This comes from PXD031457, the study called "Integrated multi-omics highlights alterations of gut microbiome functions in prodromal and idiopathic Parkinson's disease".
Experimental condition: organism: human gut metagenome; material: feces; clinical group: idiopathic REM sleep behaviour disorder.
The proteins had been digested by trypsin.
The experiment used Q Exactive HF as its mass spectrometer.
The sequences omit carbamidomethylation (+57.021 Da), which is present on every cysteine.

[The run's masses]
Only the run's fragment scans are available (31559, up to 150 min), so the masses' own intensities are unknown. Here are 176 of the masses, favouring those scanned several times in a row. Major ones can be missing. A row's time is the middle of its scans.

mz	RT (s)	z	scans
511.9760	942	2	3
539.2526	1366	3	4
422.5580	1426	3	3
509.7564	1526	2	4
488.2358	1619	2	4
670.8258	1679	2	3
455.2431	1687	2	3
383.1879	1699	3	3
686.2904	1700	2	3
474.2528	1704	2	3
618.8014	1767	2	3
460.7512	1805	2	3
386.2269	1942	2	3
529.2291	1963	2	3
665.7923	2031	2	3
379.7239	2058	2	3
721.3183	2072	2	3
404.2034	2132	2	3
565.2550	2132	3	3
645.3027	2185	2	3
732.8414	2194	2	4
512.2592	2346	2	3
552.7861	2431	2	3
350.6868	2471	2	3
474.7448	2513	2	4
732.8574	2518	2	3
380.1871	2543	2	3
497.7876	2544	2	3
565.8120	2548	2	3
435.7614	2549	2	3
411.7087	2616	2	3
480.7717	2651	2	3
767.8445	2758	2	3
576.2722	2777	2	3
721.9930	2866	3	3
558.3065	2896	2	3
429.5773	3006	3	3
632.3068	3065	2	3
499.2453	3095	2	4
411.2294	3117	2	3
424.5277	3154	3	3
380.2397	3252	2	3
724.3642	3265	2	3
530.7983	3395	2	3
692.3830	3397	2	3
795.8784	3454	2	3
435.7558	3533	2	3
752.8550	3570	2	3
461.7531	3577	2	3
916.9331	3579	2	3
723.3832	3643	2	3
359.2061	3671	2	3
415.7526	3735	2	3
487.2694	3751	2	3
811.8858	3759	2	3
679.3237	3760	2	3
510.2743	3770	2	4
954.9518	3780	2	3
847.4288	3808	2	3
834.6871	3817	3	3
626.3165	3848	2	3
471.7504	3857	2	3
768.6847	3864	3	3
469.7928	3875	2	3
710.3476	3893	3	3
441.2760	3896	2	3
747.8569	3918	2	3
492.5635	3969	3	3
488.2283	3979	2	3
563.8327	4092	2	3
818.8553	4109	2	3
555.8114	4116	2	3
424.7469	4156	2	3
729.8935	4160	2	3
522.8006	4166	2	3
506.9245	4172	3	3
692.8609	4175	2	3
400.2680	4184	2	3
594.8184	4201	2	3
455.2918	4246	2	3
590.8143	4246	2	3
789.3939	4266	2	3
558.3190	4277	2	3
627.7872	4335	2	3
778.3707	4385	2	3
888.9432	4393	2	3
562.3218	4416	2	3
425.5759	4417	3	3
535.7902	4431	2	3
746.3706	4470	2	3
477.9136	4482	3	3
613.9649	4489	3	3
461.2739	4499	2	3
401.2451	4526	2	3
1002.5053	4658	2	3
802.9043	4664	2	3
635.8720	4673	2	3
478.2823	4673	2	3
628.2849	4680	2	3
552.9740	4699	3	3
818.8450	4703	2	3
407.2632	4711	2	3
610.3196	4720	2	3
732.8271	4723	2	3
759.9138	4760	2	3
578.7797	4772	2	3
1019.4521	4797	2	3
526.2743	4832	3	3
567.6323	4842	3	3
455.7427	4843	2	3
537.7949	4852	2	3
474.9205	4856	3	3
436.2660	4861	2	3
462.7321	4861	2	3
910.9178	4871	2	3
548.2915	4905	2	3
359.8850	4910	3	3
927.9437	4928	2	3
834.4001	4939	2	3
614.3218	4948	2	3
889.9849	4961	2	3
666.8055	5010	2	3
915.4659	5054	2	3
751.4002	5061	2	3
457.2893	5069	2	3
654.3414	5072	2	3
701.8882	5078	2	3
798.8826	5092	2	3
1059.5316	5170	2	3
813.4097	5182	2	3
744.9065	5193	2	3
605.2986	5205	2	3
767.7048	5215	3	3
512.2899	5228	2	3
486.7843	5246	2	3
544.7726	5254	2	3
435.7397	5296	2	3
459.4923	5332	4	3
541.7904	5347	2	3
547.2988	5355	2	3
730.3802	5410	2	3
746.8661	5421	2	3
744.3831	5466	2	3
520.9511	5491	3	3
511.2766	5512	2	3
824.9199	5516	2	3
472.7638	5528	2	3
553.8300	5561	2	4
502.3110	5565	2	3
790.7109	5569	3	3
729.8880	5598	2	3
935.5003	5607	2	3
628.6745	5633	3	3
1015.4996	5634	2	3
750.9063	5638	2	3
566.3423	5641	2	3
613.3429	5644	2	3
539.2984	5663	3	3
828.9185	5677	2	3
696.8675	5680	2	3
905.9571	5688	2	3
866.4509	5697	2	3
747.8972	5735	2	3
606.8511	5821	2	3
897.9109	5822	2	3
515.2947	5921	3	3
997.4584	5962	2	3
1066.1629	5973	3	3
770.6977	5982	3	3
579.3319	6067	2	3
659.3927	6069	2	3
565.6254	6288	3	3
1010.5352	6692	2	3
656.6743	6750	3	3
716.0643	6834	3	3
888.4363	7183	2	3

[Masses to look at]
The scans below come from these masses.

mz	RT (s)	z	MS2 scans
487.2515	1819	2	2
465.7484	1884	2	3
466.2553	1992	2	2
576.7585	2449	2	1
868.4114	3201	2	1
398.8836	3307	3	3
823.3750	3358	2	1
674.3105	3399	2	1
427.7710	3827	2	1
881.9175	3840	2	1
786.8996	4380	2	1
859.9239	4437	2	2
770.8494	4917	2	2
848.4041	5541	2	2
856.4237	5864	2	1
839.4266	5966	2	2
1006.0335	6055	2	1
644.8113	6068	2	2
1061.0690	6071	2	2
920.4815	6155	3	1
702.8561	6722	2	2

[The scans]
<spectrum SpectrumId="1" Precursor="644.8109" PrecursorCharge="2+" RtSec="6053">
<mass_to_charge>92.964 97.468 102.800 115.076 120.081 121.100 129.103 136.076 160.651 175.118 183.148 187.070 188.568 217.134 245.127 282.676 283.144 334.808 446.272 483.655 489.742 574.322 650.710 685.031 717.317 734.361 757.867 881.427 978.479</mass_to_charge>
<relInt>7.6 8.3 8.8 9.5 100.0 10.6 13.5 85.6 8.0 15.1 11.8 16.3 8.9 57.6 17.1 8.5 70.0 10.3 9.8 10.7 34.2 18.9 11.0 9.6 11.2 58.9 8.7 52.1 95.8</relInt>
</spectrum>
Matched peaks:
  175.118 y1
  446.272 y4
  574.322 y5
  734.361 y6
  881.427 y7
  978.479 y8
  489.742 y8++
  245.127 y2-NH3
  283.144 a2
  120.081 imm(F)
  136.076 imm(Y)
Peptide call: YFPFCQIASR
Posterior probability: 0.99

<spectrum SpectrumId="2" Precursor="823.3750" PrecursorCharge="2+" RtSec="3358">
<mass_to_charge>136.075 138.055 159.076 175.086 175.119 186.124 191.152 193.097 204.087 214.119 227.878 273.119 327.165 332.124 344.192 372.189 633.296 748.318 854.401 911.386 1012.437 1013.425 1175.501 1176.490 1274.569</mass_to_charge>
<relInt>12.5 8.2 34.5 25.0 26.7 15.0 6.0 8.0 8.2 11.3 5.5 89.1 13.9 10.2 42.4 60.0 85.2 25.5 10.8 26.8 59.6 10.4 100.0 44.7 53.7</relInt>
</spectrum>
Matched peaks:
  175.119 y1
  633.296 y6
  748.318 y7
  911.386 y8
  1012.437 y9
  1175.501 y10
  1274.569 y11
  159.076 b2
  273.119 b3
  372.189 b4
  344.192 a4
  186.124 int. NV-CO
  214.119 int. NV
  136.075 imm(Y)
Peptide call: SANVVYTYDGNTGER
Posterior probability: 0.99

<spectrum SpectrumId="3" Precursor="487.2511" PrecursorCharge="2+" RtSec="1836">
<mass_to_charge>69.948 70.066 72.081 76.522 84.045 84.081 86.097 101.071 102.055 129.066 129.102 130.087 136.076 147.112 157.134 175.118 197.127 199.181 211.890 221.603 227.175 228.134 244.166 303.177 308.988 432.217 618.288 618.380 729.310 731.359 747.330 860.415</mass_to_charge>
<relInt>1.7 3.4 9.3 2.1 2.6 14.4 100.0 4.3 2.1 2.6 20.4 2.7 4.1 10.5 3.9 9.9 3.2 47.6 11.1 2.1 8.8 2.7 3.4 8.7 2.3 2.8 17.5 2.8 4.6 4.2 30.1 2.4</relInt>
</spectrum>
Matched peaks:
  175.118 y1
  303.177 y2
  432.217 y3
  618.288 y5
  747.330 y6
  860.415 y7
  227.175 b2
  729.310 y6-H2O
  199.181 a2
  84.045 imm(E-H2O)
  86.097 imm(L/I)
  101.071 imm(Q)
  102.055 imm(E)
Peptide call: LLEGEEQR
Posterior probability: 0.90

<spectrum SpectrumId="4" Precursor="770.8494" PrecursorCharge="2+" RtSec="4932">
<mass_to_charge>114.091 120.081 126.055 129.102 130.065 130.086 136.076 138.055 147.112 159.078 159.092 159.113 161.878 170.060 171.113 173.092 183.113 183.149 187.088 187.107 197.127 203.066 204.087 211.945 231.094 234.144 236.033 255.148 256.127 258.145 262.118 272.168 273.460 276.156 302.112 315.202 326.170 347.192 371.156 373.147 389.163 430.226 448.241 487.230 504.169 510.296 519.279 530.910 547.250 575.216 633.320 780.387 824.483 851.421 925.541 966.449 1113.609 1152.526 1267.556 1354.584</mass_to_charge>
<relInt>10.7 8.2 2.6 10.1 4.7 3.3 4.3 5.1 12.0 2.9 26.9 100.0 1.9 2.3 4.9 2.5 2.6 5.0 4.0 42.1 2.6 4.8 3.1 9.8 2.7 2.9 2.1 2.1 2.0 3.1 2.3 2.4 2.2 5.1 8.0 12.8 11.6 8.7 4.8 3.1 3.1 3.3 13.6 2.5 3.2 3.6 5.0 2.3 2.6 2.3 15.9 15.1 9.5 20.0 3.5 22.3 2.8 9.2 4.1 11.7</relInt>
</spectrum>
Matched peaks:
  147.112 y1
  276.156 y2
  347.192 y3
  448.241 y4
  519.279 y5
  633.320 y6
  780.387 y7
  851.421 y8
  966.449 y9
  1152.526 y10
  1267.556 y11
  1354.584 y12
  187.107 b2
  389.163 b4
  129.102 y1-H2O
  130.086 y1-NH3
  258.145 y2-H2O
  430.226 y4-H2O
  256.127 b3-H2O
  371.156 b4-H2O
  159.113 a2
  173.092 int. AT
  203.066 int. SD
  262.118 int. FN
  302.112 int. DW
  373.147 int. WDA
  504.169 int. SDWD
  120.081 imm(F)
  159.092 imm(W)
Peptide call: SVSDWDAFNATAEK
Posterior probability: 0.99

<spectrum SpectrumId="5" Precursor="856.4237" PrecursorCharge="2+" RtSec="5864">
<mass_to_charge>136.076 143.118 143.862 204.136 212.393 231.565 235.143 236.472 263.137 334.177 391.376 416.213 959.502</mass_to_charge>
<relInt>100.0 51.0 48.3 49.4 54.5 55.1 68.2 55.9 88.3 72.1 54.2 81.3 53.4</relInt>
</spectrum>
Matched peaks:
  204.136 y2
  416.213 y4
  263.137 b2
  334.177 b3
  235.143 a2
  136.076 imm(Y)
Peptide call: VYAVNFDGTLVDPDGK as its M+2 isotope
Posterior probability: 0.60

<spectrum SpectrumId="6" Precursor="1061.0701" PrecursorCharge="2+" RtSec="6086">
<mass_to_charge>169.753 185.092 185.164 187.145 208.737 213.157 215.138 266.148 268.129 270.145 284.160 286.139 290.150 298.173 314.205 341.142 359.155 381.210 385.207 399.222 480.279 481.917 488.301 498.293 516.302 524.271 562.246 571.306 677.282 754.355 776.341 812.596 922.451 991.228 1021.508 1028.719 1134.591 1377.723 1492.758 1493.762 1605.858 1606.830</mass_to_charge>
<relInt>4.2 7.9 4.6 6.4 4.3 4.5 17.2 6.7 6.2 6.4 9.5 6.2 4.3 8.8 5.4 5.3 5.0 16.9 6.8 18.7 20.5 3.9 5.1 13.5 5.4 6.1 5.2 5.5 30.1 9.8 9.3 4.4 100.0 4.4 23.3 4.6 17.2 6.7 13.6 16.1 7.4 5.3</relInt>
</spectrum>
Matched peaks:
  524.271 y4
  754.355 y6
  922.451 y8
  1021.508 y9
  1134.591 y10
  1377.723 y13
  1492.758 y14
  1605.858 y15
  215.138 b2
  516.302 b5
  298.173 b3-H2O
  399.222 b4-H2O
  498.293 b5-H2O
  187.145 a2
  270.145 int. PAT
  286.139 int. LN(deam)G
  314.205 int. TVL
  359.155 int. N(deam)GSV
  385.207 int. VLN(deam)G
  562.246 int. PATEY
  1493.762 y14 isotope
Peptide call: LTTTVLN(deam)GSVIVPATEYDVK
Posterior probability: 0.90

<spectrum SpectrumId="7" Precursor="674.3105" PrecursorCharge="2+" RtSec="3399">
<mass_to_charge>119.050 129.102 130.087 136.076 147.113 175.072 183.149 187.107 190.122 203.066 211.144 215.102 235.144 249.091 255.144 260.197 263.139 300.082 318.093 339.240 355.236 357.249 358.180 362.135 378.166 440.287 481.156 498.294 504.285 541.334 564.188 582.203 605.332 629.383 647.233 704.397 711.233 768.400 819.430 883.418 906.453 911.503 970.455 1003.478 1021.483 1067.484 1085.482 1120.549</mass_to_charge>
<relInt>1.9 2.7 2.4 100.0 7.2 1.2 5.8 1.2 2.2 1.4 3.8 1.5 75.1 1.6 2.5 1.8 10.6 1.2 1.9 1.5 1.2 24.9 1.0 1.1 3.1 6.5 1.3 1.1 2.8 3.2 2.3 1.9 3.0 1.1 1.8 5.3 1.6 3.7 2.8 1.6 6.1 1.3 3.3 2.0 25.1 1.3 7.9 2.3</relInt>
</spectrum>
Matched peaks:
  147.113 y1
  260.197 y2
  357.249 y3
  504.285 y4
  605.332 y5
  768.400 y6
  883.418 y7
  970.455 y8
  1085.482 y9
  263.139 b2
  378.166 b3
  129.102 y1-H2O
  130.087 y1-NH3
  339.240 y3-H2O
  440.287 y4-CH4SO
  541.334 y5-CH4SO
  704.397 y6-CH4SO
  819.430 y7-CH4SO
  906.453 y8-CH4SO
  1021.483 y9-CH4SO
  1120.549 y10-CH4SO
  235.144 a2
  175.072 int. DS-CO
  183.149 int. PI-CO
  187.107 int. VD-CO
  203.066 int. DS
  211.144 int. PI
  215.102 int. VD
  249.091 int. TM(ox)
  300.082 int. DSD-H2O
  318.093 int. DSD
  358.180 int. M(ox)PI
  481.156 int. DSDY
  136.076 imm(Y)
Peptide call: YVDSDYTM(ox)PIK
Posterior probability: 0.99

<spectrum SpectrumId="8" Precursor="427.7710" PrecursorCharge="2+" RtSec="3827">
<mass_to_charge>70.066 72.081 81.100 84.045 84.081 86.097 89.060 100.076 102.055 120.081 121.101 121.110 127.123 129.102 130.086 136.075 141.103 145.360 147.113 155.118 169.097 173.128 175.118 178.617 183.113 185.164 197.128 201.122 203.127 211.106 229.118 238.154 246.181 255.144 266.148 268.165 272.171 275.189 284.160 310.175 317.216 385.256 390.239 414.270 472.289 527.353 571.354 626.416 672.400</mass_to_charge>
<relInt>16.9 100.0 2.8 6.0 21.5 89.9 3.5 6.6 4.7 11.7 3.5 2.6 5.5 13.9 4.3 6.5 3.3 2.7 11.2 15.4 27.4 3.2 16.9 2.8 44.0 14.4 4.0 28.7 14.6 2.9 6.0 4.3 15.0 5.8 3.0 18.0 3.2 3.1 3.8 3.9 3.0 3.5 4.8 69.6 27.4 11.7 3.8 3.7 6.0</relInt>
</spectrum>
Matched peaks:
  147.113 y1
  317.216 y3
  414.270 y4
  527.353 y5
  626.416 y6
  229.118 b2
  129.102 y1-H2O
  130.086 y1-NH3
  211.106 b2-H2O
  310.175 b3-H2O
  201.122 a2
  268.165 int. LPG
  70.066 imm(P)
  72.081 imm(V)
  84.045 imm(E-H2O)
  84.081 imm(K-NH3)
  86.097 imm(L/I)
  102.055 imm(E)
Peptide call: VEVLPGIK
Posterior probability: 0.80

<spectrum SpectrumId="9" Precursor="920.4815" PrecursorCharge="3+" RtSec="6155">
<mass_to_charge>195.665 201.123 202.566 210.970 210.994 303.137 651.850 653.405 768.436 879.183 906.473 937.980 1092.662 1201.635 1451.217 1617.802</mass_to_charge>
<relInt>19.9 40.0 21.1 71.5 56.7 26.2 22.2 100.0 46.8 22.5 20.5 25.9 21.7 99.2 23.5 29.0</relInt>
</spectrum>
Matched peaks:
  653.405 y6
  768.436 y7
  1201.635 y11
  651.850 y12++
  1617.802 y15
  937.980 y18++
  201.123 b2
Peptide call: SLQSAGLEVGSITDVTPQAHN(deam)GVRPPK
Posterior probability: 0.90

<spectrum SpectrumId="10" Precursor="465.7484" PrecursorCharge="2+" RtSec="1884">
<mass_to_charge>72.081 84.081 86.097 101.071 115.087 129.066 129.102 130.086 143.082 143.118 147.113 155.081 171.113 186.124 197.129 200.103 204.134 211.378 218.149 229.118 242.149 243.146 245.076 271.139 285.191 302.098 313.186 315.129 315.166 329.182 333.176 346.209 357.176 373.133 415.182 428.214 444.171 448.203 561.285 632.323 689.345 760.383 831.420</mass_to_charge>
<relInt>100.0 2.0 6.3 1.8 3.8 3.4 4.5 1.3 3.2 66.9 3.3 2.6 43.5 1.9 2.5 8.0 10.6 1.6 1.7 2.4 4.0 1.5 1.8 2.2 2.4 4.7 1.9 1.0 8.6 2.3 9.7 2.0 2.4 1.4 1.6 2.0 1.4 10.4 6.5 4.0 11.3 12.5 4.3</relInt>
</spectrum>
Matched peaks:
  147.113 y1
  204.134 y2
  333.176 y3
  448.203 y4
  561.285 y5
  632.323 y6
  689.345 y7
  760.383 y8
  831.420 y9
  171.113 b2
  242.149 b3
  129.102 y1-H2O
  130.086 y1-NH3
  186.124 y2-H2O
  315.166 y3-H2O
  143.118 a2
  101.071 int. AG-CO
  115.087 int. AA-CO
  129.066 int. AG
  143.082 int. AA
  200.103 int. AAG
  229.118 int. LD
  245.076 int. DE
  271.139 int. AAGA
  302.098 int. DEG
  313.186 int. AGAL
  357.176 int. GALD
  415.182 int. LDEG
  72.081 imm(V)
  84.081 imm(K-NH3)
  86.097 imm(L/I)
Peptide call: VAAGALDEGK
Posterior probability: 0.99

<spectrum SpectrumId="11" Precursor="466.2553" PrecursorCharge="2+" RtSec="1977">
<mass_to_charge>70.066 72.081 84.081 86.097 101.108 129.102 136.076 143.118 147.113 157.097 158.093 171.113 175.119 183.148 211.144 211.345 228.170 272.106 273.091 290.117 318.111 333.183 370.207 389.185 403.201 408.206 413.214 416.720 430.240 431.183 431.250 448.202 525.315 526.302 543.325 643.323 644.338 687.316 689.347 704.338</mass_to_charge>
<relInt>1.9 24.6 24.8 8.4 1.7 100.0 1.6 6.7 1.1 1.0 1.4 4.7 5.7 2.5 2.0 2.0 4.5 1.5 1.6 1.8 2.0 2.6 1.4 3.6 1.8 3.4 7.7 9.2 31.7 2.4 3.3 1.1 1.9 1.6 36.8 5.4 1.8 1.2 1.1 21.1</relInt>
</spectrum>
Matched peaks:
  175.119 y1
  430.240 y4
  543.325 y5
  416.720 y8++
  171.113 b2
  389.185 b4
  158.093 y1-NH3
  413.214 y4-NH3
  525.315 y5-H2O
  526.302 y5-NH3
  408.206 y8-NH3++
  143.118 a2
  290.117 int. AM(ox)A
  403.201 int. AM(ox)AI
  70.066 imm(P)
  72.081 imm(V)
  86.097 imm(L/I)
Peptide call: VAM(ox)AIAPSR
Posterior probability: 0.75

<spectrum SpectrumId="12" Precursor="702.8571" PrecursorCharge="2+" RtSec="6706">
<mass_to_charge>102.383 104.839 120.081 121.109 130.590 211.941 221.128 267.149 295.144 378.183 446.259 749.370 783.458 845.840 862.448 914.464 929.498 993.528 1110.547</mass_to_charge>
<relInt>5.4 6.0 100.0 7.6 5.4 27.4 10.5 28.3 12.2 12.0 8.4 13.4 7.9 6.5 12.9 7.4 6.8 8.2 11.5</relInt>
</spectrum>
Matched peaks: nothing assigned
Peptide call: none found

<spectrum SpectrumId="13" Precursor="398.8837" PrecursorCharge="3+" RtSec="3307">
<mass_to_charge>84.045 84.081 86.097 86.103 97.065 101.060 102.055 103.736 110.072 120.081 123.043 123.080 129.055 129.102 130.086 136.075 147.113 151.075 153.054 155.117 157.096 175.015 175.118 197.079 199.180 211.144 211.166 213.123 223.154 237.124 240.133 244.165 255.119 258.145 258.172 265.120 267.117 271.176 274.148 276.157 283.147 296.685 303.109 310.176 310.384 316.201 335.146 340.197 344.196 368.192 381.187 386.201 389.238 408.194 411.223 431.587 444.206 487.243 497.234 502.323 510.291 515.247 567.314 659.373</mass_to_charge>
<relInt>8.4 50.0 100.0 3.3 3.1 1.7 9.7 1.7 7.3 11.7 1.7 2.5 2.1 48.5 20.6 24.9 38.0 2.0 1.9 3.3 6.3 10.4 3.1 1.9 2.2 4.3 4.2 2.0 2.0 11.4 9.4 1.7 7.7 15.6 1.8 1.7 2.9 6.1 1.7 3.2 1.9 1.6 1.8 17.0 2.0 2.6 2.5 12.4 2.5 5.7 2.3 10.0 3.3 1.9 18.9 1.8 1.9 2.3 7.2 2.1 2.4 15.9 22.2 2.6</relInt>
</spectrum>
Matched peaks:
  147.113 y1
  310.176 y2
  411.223 y3
  510.291 y4
  567.314 y5
  271.176 b3
  386.201 b4
  515.247 b5
  129.102 y1-H2O
  130.086 y1-NH3
  368.192 b4-H2O
  497.234 b5-H2O
  157.096 int. GV
  237.124 int. TY-CO
  240.133 int. GVT-H2O
  258.145 int. GVT
  265.120 int. TY
  84.045 imm(E-H2O)
  84.081 imm(K-NH3)
  86.097 imm(L/I)
  102.055 imm(E)
  136.075 imm(Y)
Peptide call: KAADELGVTYK
Posterior probability: 0.99

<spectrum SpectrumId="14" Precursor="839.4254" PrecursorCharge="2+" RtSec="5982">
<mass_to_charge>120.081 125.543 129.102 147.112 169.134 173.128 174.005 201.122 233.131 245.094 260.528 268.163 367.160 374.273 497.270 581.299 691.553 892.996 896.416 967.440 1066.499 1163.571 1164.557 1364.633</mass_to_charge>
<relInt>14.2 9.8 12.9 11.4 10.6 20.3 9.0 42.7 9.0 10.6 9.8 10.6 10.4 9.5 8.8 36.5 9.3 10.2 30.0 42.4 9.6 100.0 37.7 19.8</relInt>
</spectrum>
Matched peaks:
  581.299 y5
  896.416 y8
  967.440 y9
  1066.499 y10
  1163.571 y11
  1364.633 y13
  201.122 b2
  497.270 b5-H2O
  173.128 a2
  268.163 int. PVA
  120.081 imm(F)
Peptide call: SLISNPVAAEDAFTSR
Posterior probability: 0.90

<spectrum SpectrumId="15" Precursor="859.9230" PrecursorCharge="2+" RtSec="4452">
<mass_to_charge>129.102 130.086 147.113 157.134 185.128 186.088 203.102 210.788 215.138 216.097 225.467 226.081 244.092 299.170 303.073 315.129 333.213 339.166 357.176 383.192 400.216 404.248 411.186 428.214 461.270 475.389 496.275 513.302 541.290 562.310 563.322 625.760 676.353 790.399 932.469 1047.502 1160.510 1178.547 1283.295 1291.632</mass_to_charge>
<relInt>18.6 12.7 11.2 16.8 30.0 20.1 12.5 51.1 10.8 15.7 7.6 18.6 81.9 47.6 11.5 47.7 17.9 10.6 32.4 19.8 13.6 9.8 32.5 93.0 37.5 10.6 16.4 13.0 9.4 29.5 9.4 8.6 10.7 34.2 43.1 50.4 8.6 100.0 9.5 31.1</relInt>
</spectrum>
Matched peaks:
  147.113 y1
  333.213 y3
  404.248 y4
  461.270 y5
  562.310 y6
  676.353 y7
  790.399 y8
  932.469 y10
  1047.502 y11
  1178.547 y12
  1291.632 y13
  185.128 b2
  299.170 b3
  428.214 b4
  541.290 b5
  129.102 y1-H2O
  130.086 y1-NH3
  411.186 b4-NH3
  157.134 a2
  400.216 a4
  513.302 a5
  186.088 int. AN
  216.097 int. NT
  226.081 int. NE-H2O
  244.092 int. NE
  315.129 int. ANE
  339.166 int. NEI-H2O
  357.176 int. NEI
Peptide call: LANEIMDAANNTGASVK
Posterior probability: 0.99

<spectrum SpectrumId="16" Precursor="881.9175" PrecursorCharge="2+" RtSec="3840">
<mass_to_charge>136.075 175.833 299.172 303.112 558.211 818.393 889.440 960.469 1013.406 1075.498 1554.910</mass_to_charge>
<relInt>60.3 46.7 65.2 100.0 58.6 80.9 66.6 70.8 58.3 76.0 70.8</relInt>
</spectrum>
Matched peaks:
  818.393 y8
  889.440 y9
  960.469 y10
  1075.498 y11
  299.172 b3
Peptide call: LANEIM(ox)DAANNTGAS(fo)VK
Posterior probability: 0.20
Next best: LANEIM(ox)DAANNT(fo)GASVK - 0.15

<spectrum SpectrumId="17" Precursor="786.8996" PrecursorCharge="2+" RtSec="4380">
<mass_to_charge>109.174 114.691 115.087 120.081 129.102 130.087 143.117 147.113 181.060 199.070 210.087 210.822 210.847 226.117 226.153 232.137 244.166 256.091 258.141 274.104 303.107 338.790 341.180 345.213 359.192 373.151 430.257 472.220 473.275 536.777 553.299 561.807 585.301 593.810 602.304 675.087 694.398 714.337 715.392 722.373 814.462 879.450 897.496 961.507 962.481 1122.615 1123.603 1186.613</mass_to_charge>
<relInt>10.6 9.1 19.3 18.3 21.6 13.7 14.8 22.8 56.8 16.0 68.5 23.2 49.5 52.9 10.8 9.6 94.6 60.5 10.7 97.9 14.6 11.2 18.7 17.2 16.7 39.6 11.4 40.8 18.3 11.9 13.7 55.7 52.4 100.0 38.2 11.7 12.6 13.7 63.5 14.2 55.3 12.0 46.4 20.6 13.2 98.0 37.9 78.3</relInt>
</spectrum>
Matched peaks:
  147.113 y1
  244.166 y2
  345.213 y3
  473.275 y4
  602.304 y5
  715.392 y6
  814.462 y7
  961.507 y8
  1186.613 y10
  593.810 y10++
  722.373 y13++
  274.104 b3
  129.102 y1-H2O
  130.087 y1-NH3
  226.153 y2-H2O
  536.777 y9-NH3++
  1122.615 y10-CH4SO
  561.807 y10-CH4SO++
  585.301 y10-NH3++
  199.070 b2-H2O
  256.091 b3-H2O
  226.117 int. PQ
  373.151 int. PQM(ox)
  472.220 int. PQM(ox)V
Peptide call: ESGLPQM(ox)VIEQTPK
Posterior probability: 0.99

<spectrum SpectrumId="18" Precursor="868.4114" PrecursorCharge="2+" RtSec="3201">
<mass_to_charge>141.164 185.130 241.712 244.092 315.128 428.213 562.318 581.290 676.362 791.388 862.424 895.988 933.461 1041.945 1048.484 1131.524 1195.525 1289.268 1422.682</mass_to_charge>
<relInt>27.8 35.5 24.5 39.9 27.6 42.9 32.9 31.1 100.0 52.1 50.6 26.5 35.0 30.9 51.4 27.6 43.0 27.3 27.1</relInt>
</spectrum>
Relative to scan 15, this peptide measures about 16.98 Da heavier. Recurring here: scan 15's b2, b4, y6 and y7. Shifted by that mass: that scan's y12 to 1195.525.
Matched peaks:
  562.318 y6
  676.362 y7
  791.388 y8
  862.424 y9
  933.461 y10
  1048.484 y11
  1195.525 y12
  185.130 b2
  428.213 b4
  1131.524 y12-CH4SO
  244.092 int. NE
  315.128 int. ANE
Peptide call: LANEIM(ox)DAAN(deam)NTGASVK
Posterior probability: 0.85
Next best: LANEIM(ox)DAANN(deam)TGASVK - 0.10

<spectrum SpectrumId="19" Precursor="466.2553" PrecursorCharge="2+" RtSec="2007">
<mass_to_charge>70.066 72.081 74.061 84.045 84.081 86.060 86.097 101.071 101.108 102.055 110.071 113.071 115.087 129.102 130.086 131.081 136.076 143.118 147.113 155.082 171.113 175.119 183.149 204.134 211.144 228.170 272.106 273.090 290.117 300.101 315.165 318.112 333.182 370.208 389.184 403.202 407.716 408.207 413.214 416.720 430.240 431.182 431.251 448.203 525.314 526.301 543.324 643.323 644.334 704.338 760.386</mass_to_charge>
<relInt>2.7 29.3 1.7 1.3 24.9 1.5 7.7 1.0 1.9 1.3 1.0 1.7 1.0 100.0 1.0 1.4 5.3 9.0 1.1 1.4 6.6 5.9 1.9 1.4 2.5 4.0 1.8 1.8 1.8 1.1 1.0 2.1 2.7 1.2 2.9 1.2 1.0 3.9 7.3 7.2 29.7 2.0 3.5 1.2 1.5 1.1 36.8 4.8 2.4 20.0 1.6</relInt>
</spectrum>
Matched peaks:
  147.113 y1
  204.134 y2
  333.182 y3
  448.203 y4
  760.386 y8
  171.113 b2
  370.208 b5
  129.102 y1-H2O
  130.086 y1-NH3
  315.165 y3-H2O
  431.182 y4-NH3
  143.118 a2
  72.081 imm(V)
  84.045 imm(E-H2O)
  84.081 imm(K-NH3)
  86.097 imm(L/I)
  101.108 imm(K)
  102.055 imm(E)
Peptide call: VAAGALDEGK as its M+1 isotope
Posterior probability: 0.75

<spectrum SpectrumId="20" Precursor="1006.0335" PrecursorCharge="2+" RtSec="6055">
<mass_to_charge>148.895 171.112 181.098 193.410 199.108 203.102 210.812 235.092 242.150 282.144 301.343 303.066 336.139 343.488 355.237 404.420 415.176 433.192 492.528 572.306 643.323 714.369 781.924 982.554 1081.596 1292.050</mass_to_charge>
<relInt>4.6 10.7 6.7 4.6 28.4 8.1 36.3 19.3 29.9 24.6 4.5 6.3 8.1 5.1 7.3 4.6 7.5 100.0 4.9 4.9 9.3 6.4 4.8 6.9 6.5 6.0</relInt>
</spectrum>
Matched peaks:
  235.092 y2
  336.139 y3
  433.192 y4
  643.323 y6
  714.369 y7
  242.150 b2
  355.237 b3
  982.554 b9
  171.112 int. PT-CO
  181.098 int. PT-H2O
  199.108 int. PT
  203.102 int. TT
Peptide call: IQLLDGDKVVSEAPLPTTD
Posterior probability: 0.90

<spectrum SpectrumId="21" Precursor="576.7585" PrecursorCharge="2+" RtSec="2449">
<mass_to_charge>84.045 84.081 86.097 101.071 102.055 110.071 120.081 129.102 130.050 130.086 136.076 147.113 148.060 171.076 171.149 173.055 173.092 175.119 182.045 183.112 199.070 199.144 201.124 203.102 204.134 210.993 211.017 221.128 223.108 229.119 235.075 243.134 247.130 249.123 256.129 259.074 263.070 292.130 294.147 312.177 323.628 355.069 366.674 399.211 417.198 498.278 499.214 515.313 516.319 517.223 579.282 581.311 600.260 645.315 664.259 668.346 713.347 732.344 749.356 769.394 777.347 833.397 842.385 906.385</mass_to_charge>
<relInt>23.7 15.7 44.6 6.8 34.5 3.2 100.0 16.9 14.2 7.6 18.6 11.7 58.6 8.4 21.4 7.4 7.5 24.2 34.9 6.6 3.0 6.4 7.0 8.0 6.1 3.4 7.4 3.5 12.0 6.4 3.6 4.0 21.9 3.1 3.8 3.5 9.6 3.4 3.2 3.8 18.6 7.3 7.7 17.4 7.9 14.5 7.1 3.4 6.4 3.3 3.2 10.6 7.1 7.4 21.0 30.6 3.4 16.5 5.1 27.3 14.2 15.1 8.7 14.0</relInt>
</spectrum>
Matched peaks:
  148.060 y1
  247.130 y2
  517.223 b5
  664.259 b6
  777.347 b7
  906.385 b8
  130.050 y1-H2O
  229.119 y2-H2O
  499.214 b5-H2O
  600.260 b6-CH4SO
  323.628 b6-H2O++
  713.347 b7-CH4SO
  842.385 b8-CH4SO
  84.045 imm(E-H2O)
  84.081 imm(K-NH3)
  86.097 imm(L/I)
  102.055 imm(E)
Peptide call: KDDASM(ox)IEVE
Posterior probability: 0.99

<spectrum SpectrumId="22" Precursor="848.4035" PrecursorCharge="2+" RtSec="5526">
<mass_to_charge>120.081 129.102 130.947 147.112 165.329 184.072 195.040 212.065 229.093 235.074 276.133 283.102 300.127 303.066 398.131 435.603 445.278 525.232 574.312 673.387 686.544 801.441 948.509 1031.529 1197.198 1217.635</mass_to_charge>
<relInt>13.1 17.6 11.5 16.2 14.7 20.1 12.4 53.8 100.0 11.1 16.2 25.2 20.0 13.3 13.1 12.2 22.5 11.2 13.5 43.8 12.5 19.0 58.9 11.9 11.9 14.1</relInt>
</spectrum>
Matched peaks:
  147.112 y1
  445.278 y4
  574.312 y5
  673.387 y6
  801.441 y7
  948.509 y8
  229.093 b2
  300.127 b3
  129.102 y1-H2O
  212.065 b2-NH3
  283.102 b3-NH3
  398.131 b4-NH3
  235.074 int. SM(ox)
  276.133 int. FQ
  120.081 imm(F)
Peptide call: NNADSM(ox)VFQVENALK
Posterior probability: 0.99

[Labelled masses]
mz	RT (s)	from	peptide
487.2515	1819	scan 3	LLEGEEQR
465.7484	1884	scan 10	VAAGALDEGK
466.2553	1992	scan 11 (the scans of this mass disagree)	VAM(ox)AIAPSR (uncertain)
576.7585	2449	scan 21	KDDASM(ox)IEVE
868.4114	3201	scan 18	LANEIM(ox)DAAN(deam)NTGASVK (site uncertain)
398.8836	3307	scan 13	KAADELGVTYK
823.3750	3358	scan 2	SANVVYTYDGNTGER
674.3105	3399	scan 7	YVDSDYTM(ox)PIK
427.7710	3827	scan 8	VEVLPGIK (uncertain)
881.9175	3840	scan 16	LANEIM(ox)DAANNTGAS(fo)VK (only a guess)
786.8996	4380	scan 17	ESGLPQM(ox)VIEQTPK
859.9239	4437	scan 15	LANEIMDAANNTGASVK
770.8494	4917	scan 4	SVSDWDAFNATAEK
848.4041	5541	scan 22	NNADSM(ox)VFQVENALK
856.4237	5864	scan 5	VYAVNFDGTLVDPDGK as its M+2 isotope (uncertain)
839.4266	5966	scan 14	SLISNPVAAEDAFTSR
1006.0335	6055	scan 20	IQLLDGDKVVSEAPLPTTD
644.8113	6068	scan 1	YFPFCQIASR
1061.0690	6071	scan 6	LTTTVLN(deam)GSVIVPATEYDVK
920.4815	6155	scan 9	SLQSAGLEVGSITDVTPQAHN(deam)GVRPPK
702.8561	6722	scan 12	not assigned